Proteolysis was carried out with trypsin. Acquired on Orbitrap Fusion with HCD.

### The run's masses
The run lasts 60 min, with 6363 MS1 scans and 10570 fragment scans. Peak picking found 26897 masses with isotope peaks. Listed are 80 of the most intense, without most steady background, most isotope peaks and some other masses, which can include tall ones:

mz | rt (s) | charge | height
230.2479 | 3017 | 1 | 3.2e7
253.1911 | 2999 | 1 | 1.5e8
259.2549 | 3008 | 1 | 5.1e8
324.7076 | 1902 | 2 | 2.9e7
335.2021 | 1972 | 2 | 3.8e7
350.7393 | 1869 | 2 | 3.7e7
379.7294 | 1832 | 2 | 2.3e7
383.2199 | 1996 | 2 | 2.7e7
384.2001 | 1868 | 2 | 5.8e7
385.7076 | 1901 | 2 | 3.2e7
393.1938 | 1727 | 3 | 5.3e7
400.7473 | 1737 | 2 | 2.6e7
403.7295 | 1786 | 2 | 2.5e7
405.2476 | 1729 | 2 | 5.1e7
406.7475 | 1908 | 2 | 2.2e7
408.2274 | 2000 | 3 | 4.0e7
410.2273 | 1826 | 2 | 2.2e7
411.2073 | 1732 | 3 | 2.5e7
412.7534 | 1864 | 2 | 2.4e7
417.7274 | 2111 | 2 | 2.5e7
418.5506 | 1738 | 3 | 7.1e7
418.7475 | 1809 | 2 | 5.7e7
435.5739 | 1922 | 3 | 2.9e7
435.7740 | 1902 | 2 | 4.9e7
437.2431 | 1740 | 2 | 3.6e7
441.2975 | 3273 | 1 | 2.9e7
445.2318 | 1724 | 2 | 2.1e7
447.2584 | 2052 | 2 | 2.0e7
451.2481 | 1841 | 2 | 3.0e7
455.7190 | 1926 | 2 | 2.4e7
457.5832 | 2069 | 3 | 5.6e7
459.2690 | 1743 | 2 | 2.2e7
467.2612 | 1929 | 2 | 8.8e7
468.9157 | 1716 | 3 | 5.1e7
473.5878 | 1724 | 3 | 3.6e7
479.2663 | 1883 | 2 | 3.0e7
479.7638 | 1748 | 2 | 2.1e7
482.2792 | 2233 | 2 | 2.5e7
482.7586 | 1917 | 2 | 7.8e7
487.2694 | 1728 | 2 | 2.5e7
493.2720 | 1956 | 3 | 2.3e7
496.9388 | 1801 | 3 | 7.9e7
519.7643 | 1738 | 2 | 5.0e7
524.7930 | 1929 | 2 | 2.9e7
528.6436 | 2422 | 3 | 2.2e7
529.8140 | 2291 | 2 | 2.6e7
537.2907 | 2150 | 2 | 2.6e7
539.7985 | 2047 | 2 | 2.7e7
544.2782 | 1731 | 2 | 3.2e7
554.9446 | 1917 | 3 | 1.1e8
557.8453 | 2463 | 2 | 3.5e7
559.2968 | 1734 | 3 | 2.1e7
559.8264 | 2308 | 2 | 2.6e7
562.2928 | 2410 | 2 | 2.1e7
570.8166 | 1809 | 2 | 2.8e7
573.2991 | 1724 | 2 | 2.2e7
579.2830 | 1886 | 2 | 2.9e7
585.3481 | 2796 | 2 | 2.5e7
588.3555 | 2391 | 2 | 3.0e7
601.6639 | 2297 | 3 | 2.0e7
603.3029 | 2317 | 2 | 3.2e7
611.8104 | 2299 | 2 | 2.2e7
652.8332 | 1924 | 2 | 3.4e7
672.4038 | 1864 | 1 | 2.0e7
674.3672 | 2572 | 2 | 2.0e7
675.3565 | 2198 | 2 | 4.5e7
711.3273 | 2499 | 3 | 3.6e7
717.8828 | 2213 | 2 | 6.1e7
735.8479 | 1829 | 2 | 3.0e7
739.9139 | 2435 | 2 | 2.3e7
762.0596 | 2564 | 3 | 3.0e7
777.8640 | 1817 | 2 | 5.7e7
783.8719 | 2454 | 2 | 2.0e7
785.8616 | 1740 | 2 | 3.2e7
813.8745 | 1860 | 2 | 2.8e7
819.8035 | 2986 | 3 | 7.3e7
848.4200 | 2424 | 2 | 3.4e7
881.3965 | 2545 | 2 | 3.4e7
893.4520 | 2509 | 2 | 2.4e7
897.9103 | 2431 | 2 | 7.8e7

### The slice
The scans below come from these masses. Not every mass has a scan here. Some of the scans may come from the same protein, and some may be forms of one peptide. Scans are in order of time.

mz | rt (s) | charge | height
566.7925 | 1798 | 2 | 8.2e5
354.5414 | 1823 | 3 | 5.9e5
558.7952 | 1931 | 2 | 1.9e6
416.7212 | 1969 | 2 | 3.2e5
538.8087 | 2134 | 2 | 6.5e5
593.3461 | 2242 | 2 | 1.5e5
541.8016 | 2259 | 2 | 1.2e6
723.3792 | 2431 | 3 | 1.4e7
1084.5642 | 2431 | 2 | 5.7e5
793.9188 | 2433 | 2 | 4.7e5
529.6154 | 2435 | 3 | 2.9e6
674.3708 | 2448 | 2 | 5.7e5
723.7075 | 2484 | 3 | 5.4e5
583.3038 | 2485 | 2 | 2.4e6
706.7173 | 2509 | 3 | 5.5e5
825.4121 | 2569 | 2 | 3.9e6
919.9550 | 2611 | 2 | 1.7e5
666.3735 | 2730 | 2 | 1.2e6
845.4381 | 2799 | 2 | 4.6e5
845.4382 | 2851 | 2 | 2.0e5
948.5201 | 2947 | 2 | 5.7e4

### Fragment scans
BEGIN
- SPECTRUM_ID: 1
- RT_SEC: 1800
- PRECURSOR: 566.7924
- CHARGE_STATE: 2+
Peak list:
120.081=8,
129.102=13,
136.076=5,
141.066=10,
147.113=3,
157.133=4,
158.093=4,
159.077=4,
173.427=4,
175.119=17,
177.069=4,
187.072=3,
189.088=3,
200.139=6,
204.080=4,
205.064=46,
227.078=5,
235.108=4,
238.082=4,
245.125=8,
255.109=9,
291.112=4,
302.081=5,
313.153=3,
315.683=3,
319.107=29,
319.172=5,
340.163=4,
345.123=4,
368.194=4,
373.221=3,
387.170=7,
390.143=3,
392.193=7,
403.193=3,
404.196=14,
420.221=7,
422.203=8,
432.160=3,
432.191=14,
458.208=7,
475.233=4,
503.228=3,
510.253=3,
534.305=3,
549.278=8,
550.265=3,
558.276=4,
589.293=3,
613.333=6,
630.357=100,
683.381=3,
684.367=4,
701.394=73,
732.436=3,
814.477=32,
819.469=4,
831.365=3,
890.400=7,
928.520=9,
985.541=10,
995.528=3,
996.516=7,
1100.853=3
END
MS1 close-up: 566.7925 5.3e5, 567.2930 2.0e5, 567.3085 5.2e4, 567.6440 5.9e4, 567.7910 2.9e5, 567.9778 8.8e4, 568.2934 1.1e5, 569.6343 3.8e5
Plausible peptides:
* M(+15.99)GNIAPLTGSR (99%)
Ion assignments: b2-CH4SO (141.07), y1-NH3 (158.09), int(TG) (159.08), y1 (175.12), a2 (177.07), b2 (205.06), y2-NH3 (245.13), b3-CH4SO (255.11), a3 (291.11), b3-NH3 (302.08), y6(2+) (315.68), b3 (319.11), y3 (319.17), b4-CH4SO (368.19), y4-NH3 (403.19), a4 (404.20), y4 (420.22), b4 (432.19), a5 (475.23), b5 (503.23), p-NH3(2+) (558.28), y6-NH3 (613.33), y6 (630.36), y7-H2O (683.38), y7-NH3 (684.37), y7 (701.39), y8 (814.48), y9 (928.52), y10 (985.54)

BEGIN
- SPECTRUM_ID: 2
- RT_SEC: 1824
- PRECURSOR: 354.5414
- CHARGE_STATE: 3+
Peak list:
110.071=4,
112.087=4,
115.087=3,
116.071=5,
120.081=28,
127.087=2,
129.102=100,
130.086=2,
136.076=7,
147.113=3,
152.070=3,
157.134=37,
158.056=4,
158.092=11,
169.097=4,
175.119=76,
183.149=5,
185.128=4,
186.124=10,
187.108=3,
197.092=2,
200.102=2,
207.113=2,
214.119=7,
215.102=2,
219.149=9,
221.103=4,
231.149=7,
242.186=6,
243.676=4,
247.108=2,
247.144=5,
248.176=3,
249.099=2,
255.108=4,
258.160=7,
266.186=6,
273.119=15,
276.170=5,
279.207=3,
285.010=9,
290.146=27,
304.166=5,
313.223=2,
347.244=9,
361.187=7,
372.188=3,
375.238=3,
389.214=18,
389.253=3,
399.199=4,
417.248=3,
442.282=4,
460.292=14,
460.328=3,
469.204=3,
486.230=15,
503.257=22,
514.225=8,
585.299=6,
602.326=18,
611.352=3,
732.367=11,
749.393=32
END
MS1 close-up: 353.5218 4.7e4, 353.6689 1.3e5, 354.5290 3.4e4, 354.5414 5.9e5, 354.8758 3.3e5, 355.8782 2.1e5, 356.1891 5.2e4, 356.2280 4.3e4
Plausible peptides:
* ALKFVNVDR (99%)
Ion assignments: immonium R-NH3 (112.09), immonium F (120.08), a2 (157.13), y1-NH3 (158.09), y1 (175.12), b2 (185.13), int(VN-CO) (186.12), int(VD-CO) (187.11), int(VN) (214.12), int(VD) (215.10), int(FV-CO) (219.15), int(LK) (242.19), int(FV) (247.14), int(KF-CO) (248.18), y2-NH3 (273.12), int(KF) (276.17), y2 (290.15), b3 (313.22), int(FVN) (361.19), y3-NH3 (372.19), int(KFV) (375.24), y3 (389.21), int(LKF) (389.25), b4-H2O (442.28), b4 (460.29), y4-NH3 (486.23), y4 (503.26), y5-NH3 (585.30), y5 (602.33), y6-NH3 (732.37), y6 (749.39)

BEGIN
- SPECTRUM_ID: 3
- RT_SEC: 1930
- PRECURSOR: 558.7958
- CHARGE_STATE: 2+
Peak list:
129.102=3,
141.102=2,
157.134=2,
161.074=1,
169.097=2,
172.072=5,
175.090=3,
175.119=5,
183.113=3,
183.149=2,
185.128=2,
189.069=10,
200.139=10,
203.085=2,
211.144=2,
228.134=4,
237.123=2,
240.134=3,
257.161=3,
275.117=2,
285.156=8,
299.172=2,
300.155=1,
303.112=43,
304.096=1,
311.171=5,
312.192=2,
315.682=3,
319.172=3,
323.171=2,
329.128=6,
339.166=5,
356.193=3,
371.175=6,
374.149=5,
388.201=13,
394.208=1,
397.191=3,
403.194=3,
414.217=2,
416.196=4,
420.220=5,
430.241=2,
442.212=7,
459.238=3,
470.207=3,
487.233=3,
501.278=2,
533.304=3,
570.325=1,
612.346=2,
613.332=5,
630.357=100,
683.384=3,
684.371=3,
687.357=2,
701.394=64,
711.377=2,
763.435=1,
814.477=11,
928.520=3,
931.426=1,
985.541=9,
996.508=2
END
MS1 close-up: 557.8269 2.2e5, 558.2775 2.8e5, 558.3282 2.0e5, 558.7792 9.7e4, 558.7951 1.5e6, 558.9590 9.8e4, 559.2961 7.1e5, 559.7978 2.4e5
Relative to scan 1, the neutral mass is about 15.99 Da lighter. Recurring here: scan 1's y3, y4, y6, y6(2+), y7, y8, y9 and y10. Shifted by that mass: that scan's b2 to 189.07, b3 to 303.11, b4 to 416.20, b5 to 487.23.
Plausible peptides:
* MGNIAPLTGSR (99%)
Ion assignments: int(AP-CO) (141.10), int(IA-CO) (157.13), a2 (161.07), int(AP) (169.10), int(GN) (172.07), y1 (175.12), int(PL-CO) (183.15), int(IA) (185.13), b2 (189.07), int(NI-CO) (200.14), int(PL) (211.14), int(NI) (228.13), a3 (275.12), int(GNI) (285.16), int(NIA) (299.17), b3 (303.11), int(PLT) (312.19), y6(2+) (315.68), y3 (319.17), int(GNIA) (356.19), a4 (388.20), y4-NH3 (403.19), b4 (416.20), y4 (420.22), a5 (459.24), b5-NH3 (470.21), b5 (487.23), y5 (533.30), y6-H2O (612.35), y6-NH3 (613.33), y6 (630.36), y7-H2O (683.38), y7-NH3 (684.37), y7 (701.39), y8 (814.48), y9 (928.52), y10 (985.54)

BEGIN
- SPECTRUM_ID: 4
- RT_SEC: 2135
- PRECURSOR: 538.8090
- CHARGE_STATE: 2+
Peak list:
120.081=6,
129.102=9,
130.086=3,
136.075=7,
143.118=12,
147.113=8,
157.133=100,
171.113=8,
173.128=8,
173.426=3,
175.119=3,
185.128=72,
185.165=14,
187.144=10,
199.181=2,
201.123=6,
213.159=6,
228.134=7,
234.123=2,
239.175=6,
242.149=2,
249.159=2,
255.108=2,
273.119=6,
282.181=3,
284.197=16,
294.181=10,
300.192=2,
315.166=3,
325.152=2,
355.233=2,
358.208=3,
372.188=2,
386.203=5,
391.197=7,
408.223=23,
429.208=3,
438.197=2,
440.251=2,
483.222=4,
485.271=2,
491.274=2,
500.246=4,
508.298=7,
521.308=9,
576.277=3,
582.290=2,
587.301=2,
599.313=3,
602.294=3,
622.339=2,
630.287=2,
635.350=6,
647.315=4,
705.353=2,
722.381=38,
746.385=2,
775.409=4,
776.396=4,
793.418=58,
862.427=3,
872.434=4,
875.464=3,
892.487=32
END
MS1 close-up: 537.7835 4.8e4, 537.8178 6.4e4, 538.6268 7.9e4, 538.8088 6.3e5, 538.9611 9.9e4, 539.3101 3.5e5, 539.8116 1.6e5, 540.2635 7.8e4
Plausible peptides:
* ALVASNLNFK (50%)
* AIVASNLNFK (50%)
Mass alone cannot separate the I and L versions.
Ion assignments, taking the likeliest candidate: immonium F (120.08), y1-H2O (129.10), y1-NH3 (130.09), int(VA-CO) (143.12), y1 (147.11), a2 (157.13), int(VA) (171.11), b2 (185.13), int(NL) (228.13), int(ASN-H2O) (255.11), int(ASN) (273.12), b3 (284.20), y2 (294.18), int(SNL) (315.17), b4 (355.23), int(VASN) (372.19), int(ASNL) (386.20), y3-NH3 (391.20), y3 (408.22), int(SNLN) (429.21), y4 (521.31), y5 (635.35), y6-NH3 (705.35), y6 (722.38), y7-H2O (775.41), y7-NH3 (776.40), y7 (793.42), y8-NH3 (875.46), y8 (892.49)
Probable co-eluting peptide: IVSLLSESYNPHVR, 3+, precursor 538.63. Ions: y1 (175.12), b2 (213.16), b3 (300.19), y4 (508.30), y5 (622.34), y7 (872.43)

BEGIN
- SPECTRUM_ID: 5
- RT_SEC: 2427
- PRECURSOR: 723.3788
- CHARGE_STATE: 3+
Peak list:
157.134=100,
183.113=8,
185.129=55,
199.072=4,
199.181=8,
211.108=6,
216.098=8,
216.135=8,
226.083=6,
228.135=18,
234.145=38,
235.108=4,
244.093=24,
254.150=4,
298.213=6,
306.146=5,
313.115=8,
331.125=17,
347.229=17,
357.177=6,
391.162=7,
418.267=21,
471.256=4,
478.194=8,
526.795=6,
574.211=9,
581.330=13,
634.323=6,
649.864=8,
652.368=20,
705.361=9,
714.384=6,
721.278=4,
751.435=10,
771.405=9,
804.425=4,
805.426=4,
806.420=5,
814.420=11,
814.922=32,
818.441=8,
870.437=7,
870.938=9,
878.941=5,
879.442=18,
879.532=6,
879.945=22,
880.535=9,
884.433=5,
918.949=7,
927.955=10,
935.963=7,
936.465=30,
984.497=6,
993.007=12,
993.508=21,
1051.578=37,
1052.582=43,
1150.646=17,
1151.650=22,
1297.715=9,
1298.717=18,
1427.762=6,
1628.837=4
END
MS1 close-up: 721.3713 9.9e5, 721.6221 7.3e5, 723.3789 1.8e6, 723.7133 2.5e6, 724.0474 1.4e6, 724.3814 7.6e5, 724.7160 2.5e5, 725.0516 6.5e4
Plausible peptides:
* ALLNESNEFVGDKVAYALSK (99%)
Ion assignments: a2 (157.13), b2 (185.13), int(NE-CO) (216.10), y2-H2O (216.14), int(NE-H2O) (226.08), int(LN) (228.14), y2 (234.15), int(AY) (235.11), int(NE) (244.09), b3 (298.21), int(AYA) (306.15), int(NES-H2O) (313.12), int(NES) (331.13), y3 (347.23), int(LNE) (357.18), int(NEF) (391.16), y4 (418.27), int(SNEF) (478.19), y5 (581.33), y6 (652.37), y7 (751.44), y15(2+) (814.42), y16-NH3(2+) (870.44), y16-NH3(2+) isotope (870.94), y16(2+) (878.94), y8 (879.53), y17(2+) (935.96), y10 (1051.58), y10 isotope (1052.58), y11 (1150.65), y11 isotope (1151.65), y12 (1297.72)

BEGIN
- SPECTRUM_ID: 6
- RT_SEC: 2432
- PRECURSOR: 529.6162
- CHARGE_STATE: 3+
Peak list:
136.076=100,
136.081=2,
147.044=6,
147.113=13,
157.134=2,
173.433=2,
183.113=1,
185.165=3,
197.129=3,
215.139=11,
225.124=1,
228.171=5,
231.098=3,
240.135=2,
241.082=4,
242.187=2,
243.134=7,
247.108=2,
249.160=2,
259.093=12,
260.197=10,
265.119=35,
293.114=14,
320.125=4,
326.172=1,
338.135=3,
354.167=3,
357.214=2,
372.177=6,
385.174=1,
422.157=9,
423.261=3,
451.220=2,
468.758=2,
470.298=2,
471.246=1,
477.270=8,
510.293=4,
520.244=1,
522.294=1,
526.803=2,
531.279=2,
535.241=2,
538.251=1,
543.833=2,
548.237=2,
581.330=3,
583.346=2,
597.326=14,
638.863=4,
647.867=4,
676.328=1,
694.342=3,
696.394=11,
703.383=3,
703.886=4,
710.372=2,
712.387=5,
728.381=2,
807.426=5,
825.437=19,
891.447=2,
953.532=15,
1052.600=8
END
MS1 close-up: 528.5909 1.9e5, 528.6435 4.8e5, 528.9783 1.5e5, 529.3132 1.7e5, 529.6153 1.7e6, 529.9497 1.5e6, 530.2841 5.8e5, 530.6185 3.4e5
Plausible peptides:
* YEEIVKEVSSYLK (99%)
Ion assignments: immonium Y (136.08), y1 (147.11), int(EI-CO) (215.14), int(EI-H2O) (225.12), int(VK) (228.17), int(EE-CO) (231.10), int(EE-H2O) (241.08), y2-H2O (242.19), int(EI) (243.13), int(EE) (259.09), y2 (260.20), a2 (265.12), b2 (293.11), int(SSY-H2O) (320.13), int(SSY) (338.14), int(EEI-H2O) (354.17), int(VKE) (357.21), int(EEI) (372.18), b3 (422.16), y3 (423.26), int(SSYL) (451.22), y8-NH3(2+) (468.76), int(EIVK) (470.30), int(EEIV) (471.25), y8(2+) (477.27), y4 (510.29), y9(2+) (526.80), b4 (535.24), y10(2+) (583.35), y5 (597.33), y11-H2O(2+) (638.86), y11(2+) (647.87), y6 (696.39), y12-H2O(2+) (703.38), y12-H2O(2+) isotope (703.89), y12(2+) (712.39), y7-H2O (807.43), y7 (825.44), b7 (891.45), y8 (953.53), y9 (1052.60)

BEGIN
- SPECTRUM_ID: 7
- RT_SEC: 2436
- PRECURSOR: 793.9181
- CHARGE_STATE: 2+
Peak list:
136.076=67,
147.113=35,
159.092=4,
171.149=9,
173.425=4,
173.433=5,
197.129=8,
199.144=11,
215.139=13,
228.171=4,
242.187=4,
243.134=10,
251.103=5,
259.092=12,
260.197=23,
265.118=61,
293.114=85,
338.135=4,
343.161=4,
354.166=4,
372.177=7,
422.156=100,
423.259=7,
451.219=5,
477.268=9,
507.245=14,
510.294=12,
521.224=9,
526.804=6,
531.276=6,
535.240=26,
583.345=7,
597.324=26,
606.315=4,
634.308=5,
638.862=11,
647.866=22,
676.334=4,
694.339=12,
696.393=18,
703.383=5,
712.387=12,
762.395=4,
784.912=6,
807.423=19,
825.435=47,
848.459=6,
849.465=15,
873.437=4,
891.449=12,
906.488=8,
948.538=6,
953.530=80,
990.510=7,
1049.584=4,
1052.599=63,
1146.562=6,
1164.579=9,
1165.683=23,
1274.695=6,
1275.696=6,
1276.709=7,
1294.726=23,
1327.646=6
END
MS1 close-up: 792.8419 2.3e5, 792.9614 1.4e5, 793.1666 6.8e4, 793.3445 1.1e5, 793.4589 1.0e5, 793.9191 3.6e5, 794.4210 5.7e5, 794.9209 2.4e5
The same neutral mass as scan 6, at another charge and at about the same time. Shared peaks include that scan's y7, y8, y8(2+), y9, y9(2+), y10(2+), y11(2+) and y12(2+).
Plausible peptides:
* YEEIVKEVSSYLK (99%)
Ion assignments: immonium Y (136.08), y1 (147.11), int(EI-CO) (215.14), int(VK) (228.17), y2-H2O (242.19), int(EI) (243.13), int(SY) (251.10), int(EE) (259.09), y2 (260.20), a2 (265.12), b2 (293.11), int(SSY) (338.14), int(EEI-H2O) (354.17), int(EEI) (372.18), b3 (422.16), y3 (423.26), int(SSYL) (451.22), y8(2+) (477.27), a4 (507.25), y4 (510.29), y9(2+) (526.80), b4 (535.24), y10(2+) (583.35), y5 (597.32), a5 (606.32), b5 (634.31), y11-H2O(2+) (638.86), y11(2+) (647.87), y6 (696.39), y12-H2O(2+) (703.38), y12(2+) (712.39), p-H2O(2+) (784.91), y7-H2O (807.42), y7 (825.44), b7-H2O (873.44), b7 (891.45), y8 (953.53), b8 (990.51), y9 (1052.60), b10-H2O (1146.56), b10 (1164.58), y10 (1165.68), y11-H2O (1276.71), y11 (1294.73), b11 (1327.65)

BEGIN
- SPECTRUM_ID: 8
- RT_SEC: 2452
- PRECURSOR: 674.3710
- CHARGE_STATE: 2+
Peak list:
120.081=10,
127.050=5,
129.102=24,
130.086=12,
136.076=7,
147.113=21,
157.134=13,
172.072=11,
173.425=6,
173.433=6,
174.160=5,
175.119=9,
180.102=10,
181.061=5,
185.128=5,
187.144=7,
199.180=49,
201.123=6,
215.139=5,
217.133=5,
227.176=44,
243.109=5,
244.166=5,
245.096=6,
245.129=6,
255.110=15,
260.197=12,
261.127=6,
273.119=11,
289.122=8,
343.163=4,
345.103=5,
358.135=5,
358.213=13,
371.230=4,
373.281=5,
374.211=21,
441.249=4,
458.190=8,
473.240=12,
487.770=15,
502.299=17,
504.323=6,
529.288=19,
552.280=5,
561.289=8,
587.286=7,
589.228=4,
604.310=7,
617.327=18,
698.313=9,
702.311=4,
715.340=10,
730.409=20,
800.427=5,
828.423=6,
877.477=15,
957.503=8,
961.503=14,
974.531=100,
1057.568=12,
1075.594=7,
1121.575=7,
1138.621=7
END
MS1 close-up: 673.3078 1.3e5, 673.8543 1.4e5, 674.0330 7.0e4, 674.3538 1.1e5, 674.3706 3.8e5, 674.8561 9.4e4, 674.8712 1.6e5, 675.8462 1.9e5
Plausible peptides:
* LIM(+15.99)PFLDNQLK (99%)
Ion assignments: immonium F (120.08), y1-H2O (129.10), y1-NH3 (130.09), y1 (147.11), a2 (199.18), int(PF-CO) (217.13), b2 (227.18), int(NQ) (243.11), int(M(+15.99)P) (245.10), int(PF) (245.13), y2 (260.20), int(IM(+15.99)) (261.13), int(LDN) (343.16), int(DNQ) (358.14), int(PFL) (358.21), y3-NH3 (371.23), b3 (374.21), int(PFLD) (473.24), y8(2+) (487.77), y4 (502.30), y9-CH4SO(2+) (529.29), y9-H2O(2+) (552.28), y9(2+) (561.29), int(PFLDN) (587.29), y5 (617.33), int(PFLDNQ) (715.34), y6 (730.41), y7 (877.48), y8-NH3 (957.50), y8 (974.53), y9-CH4SO (1057.57), y9 (1121.58)

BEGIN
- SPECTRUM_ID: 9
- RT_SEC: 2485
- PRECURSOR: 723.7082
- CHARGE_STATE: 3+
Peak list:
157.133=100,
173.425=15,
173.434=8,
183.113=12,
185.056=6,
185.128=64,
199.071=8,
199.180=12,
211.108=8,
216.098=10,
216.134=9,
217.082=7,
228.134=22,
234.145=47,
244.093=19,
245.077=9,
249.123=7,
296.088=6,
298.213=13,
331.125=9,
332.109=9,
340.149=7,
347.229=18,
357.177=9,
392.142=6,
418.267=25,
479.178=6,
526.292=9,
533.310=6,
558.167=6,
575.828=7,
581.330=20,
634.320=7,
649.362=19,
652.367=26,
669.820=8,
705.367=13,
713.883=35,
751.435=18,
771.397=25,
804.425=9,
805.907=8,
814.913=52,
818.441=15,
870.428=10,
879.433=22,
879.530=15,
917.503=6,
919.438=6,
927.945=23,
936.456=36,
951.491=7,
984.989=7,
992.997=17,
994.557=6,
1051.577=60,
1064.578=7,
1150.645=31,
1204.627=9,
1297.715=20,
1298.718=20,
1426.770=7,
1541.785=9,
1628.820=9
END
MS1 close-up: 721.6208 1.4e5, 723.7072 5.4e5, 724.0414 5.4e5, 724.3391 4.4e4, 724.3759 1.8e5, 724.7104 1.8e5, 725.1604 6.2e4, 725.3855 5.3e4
Compared with scan 5, this peptide measures about 0.99 Da heavier. Recurring here: scan 5's y4, y5, y6, y7, y8, y10, y11 and y12. Moved by the same mass, divided by the ion's charge: that scan's y15(2+) to 814.91, y16(2+) to 879.43, y17(2+) to 936.46.
Plausible peptides:
* ALLNESN(+0.98)EFVGDKVAYALSK (99%)
Ion assignments: a2 (157.13), b2 (185.13), int(ES-H2O) (199.07), int(NE-CO) (216.10), y2-H2O (216.13), int(ES) (217.08), int(LN) (228.13), y2 (234.15), int(NE) (244.09), int(N(+0.98)E) (245.08), b3 (298.21), int(NES) (331.13), int(ESN(+0.98)) (332.11), y3 (347.23), int(LNE) (357.18), int(N(+0.98)EF) (392.14), y4 (418.27), int(SN(+0.98)EF) (479.18), y10(2+) (526.29), y11(2+) (575.83), y5 (581.33), y12(2+) (649.36), y6 (652.37), y13-NH3(2+) (705.37), y13(2+) (713.88), y7 (751.44), y14(2+) (771.40), y15-H2O(2+) (805.91), y15(2+) (814.91), y16-H2O(2+) (870.43), y16(2+) (879.43), y8 (879.53), y17-NH3(2+) (927.95), y17(2+) (936.46), y18(2+) (993.00), y9 (994.56), y10 (1051.58), y11 (1150.65), y12 (1297.72), y12 isotope (1298.72), y13 (1426.77), y14 (1541.79), y15 (1628.82)

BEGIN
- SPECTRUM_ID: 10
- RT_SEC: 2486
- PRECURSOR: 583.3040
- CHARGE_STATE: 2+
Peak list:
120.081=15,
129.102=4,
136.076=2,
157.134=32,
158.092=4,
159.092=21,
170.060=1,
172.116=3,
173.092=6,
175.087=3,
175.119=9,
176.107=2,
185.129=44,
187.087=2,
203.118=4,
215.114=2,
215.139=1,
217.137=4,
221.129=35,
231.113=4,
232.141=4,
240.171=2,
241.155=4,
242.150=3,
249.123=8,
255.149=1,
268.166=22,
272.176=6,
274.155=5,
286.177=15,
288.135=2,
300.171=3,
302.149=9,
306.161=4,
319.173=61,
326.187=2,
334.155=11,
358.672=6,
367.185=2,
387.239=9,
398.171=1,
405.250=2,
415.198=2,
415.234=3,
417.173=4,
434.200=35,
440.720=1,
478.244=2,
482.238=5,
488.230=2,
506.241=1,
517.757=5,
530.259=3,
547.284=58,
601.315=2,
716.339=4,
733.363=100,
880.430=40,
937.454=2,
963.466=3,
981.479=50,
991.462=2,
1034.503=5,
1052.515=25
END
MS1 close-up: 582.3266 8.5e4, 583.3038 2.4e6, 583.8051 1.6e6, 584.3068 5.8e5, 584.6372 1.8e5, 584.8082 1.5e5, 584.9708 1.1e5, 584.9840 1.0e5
Plausible peptides:
* IATFWIDSGR (99%)
Ion assignments: immonium F (120.08), a2 (157.13), y1-NH3 (158.09), immonium W (159.09), int(AT) (173.09), y1 (175.12), b2 (185.13), y2-NH3 (215.11), int(TF-CO) (221.13), int(TF-H2O) (231.11), y2 (232.14), int(TF) (249.12), b3-H2O (268.17), int(WI-CO) (272.18), b3 (286.18), int(WI) (300.17), y3-NH3 (302.15), int(FW-CO) (306.16), y3 (319.17), int(FW) (334.16), y6-NH3(2+) (358.67), y6(2+) (367.19), int(WID) (415.20), b4-H2O (415.23), y4-NH3 (417.17), y4 (434.20), y7(2+) (440.72), y8-H2O(2+) (482.24), int(ATFW) (506.24), y9-H2O(2+) (517.76), y5-NH3 (530.26), y5 (547.28), b5-H2O (601.32), y6-NH3 (716.34), y6 (733.36), y7 (880.43), y8-H2O (963.47), y8 (981.48), y9-H2O (1034.50), y9 (1052.52)

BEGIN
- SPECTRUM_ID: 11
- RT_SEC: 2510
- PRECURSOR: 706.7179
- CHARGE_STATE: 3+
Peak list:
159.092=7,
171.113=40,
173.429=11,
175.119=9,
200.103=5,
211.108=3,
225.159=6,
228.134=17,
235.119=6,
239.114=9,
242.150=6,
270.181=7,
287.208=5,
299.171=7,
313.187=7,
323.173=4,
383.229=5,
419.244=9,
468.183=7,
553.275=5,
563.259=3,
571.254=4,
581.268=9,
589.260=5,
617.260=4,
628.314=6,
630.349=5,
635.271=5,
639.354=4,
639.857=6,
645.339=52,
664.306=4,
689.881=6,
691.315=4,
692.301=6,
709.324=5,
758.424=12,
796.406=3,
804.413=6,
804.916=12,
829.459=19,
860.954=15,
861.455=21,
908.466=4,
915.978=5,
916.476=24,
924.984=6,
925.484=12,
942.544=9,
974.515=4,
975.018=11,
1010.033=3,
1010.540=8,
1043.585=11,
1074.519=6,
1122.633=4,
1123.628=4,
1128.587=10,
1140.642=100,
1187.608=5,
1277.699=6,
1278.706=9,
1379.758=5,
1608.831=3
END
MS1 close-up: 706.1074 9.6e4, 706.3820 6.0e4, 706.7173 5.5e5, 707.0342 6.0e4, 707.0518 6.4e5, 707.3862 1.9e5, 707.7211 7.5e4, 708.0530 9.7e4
Plausible peptides:
* VAVQLNDTHPTLAIPELMR (99%)
Ion assignments: b2 (171.11), y1 (175.12), int(VQ) (228.13), int(HP) (235.12), int(TH) (239.11), int(QL) (242.15), b3 (270.18), int(AVQ) (299.17), y5(2+) (323.17), int(PTLA) (383.23), y3 (419.24), int(NDTH) (468.18), y5-NH3 (628.31), y11-H2O(2+) (630.35), y11(2+) (639.35), y11(2+) isotope (639.86), y5 (645.34), y12(2+) (689.88), y6 (758.42), y14(2+) (804.41), y14(2+) isotope (804.92), y7 (829.46), y15(2+) (860.95), y15(2+) isotope (861.46), y16-H2O(2+) (915.98), y16-NH3(2+) (916.48), y16(2+) (924.98), y16(2+) isotope (925.48), y8 (942.54), y17(2+) (974.52), y18(2+) (1010.03), y9 (1043.59), y10-H2O (1122.63), y10-H2O isotope (1123.63), y10 (1140.64), y11 (1277.70), y11 isotope (1278.71)

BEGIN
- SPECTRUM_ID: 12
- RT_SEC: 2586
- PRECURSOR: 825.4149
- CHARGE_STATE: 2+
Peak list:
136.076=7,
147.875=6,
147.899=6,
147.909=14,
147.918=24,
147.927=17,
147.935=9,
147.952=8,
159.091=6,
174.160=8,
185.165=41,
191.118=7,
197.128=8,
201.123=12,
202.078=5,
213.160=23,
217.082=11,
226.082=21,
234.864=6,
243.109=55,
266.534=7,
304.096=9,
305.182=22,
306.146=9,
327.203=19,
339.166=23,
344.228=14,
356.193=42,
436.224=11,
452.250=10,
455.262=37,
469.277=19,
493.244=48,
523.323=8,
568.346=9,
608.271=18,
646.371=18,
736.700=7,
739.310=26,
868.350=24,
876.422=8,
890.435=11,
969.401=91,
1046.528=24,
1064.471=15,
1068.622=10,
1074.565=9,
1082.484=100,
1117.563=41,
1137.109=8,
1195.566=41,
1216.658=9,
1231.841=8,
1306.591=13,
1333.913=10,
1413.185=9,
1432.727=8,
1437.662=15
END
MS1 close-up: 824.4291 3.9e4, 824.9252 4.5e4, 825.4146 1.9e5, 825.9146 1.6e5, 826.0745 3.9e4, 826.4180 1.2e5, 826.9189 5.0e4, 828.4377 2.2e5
Plausible peptides:
* VLNQLLTEMDGMSAK (99%)
Ion assignments: a2 (185.17), y2-NH3 (201.12), b2 (213.16), int(NQ) (243.11), int(MDG) (304.10), y3 (305.18), b3 (327.20), int(LNQ) (356.19), y4 (436.22), b4 (455.26), int(LNQL) (469.28), y5 (493.24), b5 (568.35), y6 (608.27), y7 (739.31), y8 (868.35), y9 (969.40), y10-H2O (1064.47), y10 (1082.48), y11 (1195.57), y12-NH3 (1306.59), y13 (1437.66)

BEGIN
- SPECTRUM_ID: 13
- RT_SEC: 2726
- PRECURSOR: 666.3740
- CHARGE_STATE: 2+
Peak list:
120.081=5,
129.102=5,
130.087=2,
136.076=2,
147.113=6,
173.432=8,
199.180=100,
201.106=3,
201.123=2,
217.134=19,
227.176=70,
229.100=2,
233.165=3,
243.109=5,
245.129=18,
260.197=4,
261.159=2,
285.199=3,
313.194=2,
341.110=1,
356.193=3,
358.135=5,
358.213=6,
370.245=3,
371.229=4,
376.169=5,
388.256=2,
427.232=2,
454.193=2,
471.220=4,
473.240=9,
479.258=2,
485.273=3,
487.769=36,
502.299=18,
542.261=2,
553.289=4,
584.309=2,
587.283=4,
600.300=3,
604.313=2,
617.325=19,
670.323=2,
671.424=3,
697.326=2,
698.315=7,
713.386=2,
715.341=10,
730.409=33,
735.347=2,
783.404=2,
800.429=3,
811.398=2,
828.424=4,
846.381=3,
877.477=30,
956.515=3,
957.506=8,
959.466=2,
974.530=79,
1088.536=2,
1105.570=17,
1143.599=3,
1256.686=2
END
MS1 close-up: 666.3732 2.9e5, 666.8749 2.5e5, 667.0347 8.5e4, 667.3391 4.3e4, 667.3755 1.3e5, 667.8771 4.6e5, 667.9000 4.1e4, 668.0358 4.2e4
Relative to scan 8, this peptide measures about 15.99 Da lighter. The peaks in common include scan 8's y1, y2, y4, y5, y6, y7, y8 and y8(2+). Moved by the same mass, divided by the ion's charge: that scan's b3 to 358.21, y9 to 1105.57, y9(2+) to 553.29.
Plausible peptides:
* LIMPFLDNQLK (99%)
Ion assignments: immonium F (120.08), y1-H2O (129.10), y1-NH3 (130.09), y1 (147.11), a2 (199.18), int(MP-CO) (201.11), int(PF-CO) (217.13), b2 (227.18), int(MP) (229.10), int(FL-CO) (233.17), int(NQ) (243.11), int(PF) (245.13), y2 (260.20), int(FL) (261.16), int(NQL) (356.19), int(DNQ) (358.14), b3 (358.21), y3-H2O (370.25), y3-NH3 (371.23), int(MPF) (376.17), y3 (388.26), int(LDNQ) (471.22), int(PFLD) (473.24), y8-NH3(2+) (479.26), y4-NH3 (485.27), y8(2+) (487.77), y4 (502.30), y9(2+) (553.29), int(PFLDN) (587.28), y5-NH3 (600.30), y5 (617.33), y6-NH3 (713.39), int(PFLDNQ) (715.34), y6 (730.41), y7 (877.48), y8-H2O (956.52), y8-NH3 (957.51), y8 (974.53), y9-NH3 (1088.54), y9 (1105.57)

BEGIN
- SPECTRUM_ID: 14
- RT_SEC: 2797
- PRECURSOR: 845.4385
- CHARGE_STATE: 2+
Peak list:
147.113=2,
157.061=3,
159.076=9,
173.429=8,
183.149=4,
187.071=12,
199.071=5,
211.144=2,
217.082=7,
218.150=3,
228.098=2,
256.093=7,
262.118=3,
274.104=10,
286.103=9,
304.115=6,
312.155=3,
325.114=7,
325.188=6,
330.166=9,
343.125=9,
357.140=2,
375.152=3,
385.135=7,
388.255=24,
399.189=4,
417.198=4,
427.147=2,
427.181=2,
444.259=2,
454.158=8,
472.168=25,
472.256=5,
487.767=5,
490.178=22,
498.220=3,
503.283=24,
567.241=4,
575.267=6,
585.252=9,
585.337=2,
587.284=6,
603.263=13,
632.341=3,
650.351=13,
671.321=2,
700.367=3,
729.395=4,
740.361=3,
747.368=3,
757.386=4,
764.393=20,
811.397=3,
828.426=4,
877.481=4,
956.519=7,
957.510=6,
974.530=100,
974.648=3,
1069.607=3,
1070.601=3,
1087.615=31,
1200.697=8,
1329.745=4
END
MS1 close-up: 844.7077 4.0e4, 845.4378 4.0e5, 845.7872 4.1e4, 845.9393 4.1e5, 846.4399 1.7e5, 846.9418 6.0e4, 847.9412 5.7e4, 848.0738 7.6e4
Plausible peptides:
* EASSEVLPINFDGLAK (95%)
Ion assignments: y1 (147.11), int(AS) (159.08), int(LP-CO) (183.15), int(SE-H2O) (199.07), int(LP) (211.14), int(SE) (217.08), y2 (218.15), int(NF) (262.12), int(SSE-H2O) (286.10), int(SSE) (304.12), int(PIN) (325.19), b4-H2O (357.14), b4 (375.15), y4 (388.26), int(PINF) (472.26), y9(2+) (487.77), y5 (503.28), a6 (575.27), b6-H2O (585.25), y11-NH3(2+) (585.34), int(PINFD) (587.28), b6 (603.26), y6-H2O (632.34), y6 (650.35), y7-NH3 (747.37), y7 (764.39), y8 (877.48), y9-H2O (956.52), y9-NH3 (957.51), y9 (974.53), y10-H2O (1069.61), y10-H2O isotope (1070.60), y10 (1087.62)

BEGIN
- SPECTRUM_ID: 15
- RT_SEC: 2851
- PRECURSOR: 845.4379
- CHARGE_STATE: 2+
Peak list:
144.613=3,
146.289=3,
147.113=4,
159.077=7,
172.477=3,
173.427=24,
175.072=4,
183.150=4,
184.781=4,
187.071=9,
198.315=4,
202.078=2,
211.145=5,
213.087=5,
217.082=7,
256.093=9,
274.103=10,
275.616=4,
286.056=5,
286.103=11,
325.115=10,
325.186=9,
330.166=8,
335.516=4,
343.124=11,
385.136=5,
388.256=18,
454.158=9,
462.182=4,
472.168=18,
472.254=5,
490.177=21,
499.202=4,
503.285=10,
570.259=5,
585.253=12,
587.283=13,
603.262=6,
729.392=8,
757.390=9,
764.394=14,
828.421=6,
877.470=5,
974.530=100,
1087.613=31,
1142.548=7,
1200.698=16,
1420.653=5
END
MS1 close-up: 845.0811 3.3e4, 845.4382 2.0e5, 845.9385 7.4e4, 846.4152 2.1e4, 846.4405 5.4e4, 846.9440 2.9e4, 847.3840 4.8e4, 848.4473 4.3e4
The same precursor as scan 14. The peaks in common include scan 14's b6, y1, y4, y5, y7, y8, y9 and y10.
Plausible peptides:
* EASSEVLPINFDGLAK (90%)
Ion assignments: y1 (147.11), int(AS) (159.08), int(SS) (175.07), int(LP-CO) (183.15), int(LP) (211.15), int(SE) (217.08), int(PIN) (325.19), y4 (388.26), int(PINF) (472.25), y5 (503.29), b6-H2O (585.25), int(PINFD) (587.28), b6 (603.26), y7 (764.39), y8 (877.47), y9 (974.53), y10 (1087.61)

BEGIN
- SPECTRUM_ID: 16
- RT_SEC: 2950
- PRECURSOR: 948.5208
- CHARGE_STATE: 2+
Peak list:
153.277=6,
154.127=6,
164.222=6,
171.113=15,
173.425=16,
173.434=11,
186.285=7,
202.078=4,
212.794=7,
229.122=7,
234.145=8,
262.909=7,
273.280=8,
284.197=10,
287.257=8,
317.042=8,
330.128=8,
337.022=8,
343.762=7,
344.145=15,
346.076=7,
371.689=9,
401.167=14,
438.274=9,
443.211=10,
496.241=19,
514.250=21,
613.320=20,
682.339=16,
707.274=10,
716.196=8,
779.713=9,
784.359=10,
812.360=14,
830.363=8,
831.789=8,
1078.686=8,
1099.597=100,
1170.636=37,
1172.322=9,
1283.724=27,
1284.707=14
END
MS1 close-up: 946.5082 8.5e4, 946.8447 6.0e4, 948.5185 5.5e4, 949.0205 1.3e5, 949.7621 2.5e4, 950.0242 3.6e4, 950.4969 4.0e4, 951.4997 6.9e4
Plausible peptides:
* AVIDDVLAPLNLDEIASK (90%)
Ion assignments: b2 (171.11), y2 (234.15), b3 (284.20), int(DDV) (330.13), int(IDD) (344.15), int(PLNL) (438.27), int(VIDD) (443.21), b5-H2O (496.24), b5 (514.25), b6 (613.32), int(PLNLDE) (682.34), y10 (1099.60), y11 (1170.64), y12 (1283.72)

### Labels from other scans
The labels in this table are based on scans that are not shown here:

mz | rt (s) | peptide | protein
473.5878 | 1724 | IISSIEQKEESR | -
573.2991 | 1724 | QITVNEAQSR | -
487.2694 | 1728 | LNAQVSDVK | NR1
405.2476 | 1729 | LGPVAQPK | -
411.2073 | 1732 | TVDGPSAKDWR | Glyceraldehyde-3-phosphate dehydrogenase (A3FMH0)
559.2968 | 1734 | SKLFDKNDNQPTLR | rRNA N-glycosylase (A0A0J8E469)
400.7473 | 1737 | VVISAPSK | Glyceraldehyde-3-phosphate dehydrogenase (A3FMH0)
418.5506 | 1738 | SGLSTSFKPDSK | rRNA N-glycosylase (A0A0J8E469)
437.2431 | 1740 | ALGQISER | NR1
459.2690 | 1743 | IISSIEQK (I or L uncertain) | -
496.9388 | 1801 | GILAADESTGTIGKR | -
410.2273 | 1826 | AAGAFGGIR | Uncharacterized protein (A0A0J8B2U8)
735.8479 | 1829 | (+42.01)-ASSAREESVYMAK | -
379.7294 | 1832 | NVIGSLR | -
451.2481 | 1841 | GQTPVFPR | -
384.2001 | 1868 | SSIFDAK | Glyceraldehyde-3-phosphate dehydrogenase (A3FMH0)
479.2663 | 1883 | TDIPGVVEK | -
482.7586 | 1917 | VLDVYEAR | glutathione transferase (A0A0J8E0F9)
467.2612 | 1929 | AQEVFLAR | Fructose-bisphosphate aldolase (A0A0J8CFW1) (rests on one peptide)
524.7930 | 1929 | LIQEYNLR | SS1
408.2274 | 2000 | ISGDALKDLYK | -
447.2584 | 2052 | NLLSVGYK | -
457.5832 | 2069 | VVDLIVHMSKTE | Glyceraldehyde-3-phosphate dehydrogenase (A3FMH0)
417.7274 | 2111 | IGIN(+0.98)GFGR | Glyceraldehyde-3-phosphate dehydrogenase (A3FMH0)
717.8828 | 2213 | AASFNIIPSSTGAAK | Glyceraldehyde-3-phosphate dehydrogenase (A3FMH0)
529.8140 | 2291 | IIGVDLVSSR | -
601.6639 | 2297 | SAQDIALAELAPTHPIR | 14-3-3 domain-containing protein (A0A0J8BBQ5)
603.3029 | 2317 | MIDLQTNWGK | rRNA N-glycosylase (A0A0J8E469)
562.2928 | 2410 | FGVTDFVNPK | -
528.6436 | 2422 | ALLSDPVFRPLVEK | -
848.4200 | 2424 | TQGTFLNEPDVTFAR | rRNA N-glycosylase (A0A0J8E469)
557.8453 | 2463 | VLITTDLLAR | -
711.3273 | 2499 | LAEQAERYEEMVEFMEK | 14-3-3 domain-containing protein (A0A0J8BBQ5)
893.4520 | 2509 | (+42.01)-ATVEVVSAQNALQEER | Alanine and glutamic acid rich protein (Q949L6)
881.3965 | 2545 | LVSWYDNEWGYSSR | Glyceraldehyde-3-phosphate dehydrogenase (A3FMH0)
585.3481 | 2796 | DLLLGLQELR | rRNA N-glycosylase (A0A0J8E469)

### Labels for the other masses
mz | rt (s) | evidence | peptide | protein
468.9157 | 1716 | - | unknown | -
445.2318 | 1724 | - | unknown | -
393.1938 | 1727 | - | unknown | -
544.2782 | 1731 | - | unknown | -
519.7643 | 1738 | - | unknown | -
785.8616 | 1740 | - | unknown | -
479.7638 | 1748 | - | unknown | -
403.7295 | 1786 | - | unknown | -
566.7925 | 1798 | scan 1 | M(+15.99)GNIAPLTGSR | -
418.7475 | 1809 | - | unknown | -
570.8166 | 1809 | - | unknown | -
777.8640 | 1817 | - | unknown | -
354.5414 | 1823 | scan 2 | ALKFVNVDR | -
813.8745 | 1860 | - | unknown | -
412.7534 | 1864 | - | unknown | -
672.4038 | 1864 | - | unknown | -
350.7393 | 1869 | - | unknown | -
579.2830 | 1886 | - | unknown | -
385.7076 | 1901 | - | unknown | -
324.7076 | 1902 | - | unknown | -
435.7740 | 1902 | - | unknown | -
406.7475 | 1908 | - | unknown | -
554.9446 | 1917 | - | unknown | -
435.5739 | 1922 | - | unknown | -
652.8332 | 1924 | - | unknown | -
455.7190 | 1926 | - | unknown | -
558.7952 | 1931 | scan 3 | MGNIAPLTGSR | -
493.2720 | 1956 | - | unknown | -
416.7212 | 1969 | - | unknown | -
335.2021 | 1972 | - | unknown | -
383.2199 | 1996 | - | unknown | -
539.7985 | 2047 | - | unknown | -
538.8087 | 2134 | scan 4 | ALVASNLNFK (I or L uncertain) | -
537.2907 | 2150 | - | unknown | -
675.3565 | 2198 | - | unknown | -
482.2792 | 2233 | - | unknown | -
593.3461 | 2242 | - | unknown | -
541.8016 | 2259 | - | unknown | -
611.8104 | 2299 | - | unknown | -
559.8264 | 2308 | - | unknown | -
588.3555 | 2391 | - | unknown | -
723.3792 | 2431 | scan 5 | ALLNESNEFVGDKVAYALSK | -
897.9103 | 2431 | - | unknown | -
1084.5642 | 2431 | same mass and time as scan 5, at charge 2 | ALLNESNEFVGDKVAYALSK | -
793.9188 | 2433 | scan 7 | YEEIVKEVSSYLK | -
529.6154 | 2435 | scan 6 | YEEIVKEVSSYLK | -
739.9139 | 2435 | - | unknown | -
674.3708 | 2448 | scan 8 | LIM(+15.99)PFLDNQLK | -
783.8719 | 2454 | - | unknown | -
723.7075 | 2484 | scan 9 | ALLNESN(+0.98)EFVGDKVAYALSK | -
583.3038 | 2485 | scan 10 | IATFWIDSGR | -
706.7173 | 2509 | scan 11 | VAVQLNDTHPTLAIPELMR | -
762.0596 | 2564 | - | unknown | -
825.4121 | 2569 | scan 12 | VLNQLLTEMDGMSAK | -
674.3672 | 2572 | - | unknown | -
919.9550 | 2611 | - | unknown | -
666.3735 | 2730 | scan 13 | LIMPFLDNQLK | -
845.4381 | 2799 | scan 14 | EASSEVLPINFDGLAK | -
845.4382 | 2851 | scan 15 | EASSEVLPINFDGLAK | -
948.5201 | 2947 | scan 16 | AVIDDVLAPLNLDEIASK | -
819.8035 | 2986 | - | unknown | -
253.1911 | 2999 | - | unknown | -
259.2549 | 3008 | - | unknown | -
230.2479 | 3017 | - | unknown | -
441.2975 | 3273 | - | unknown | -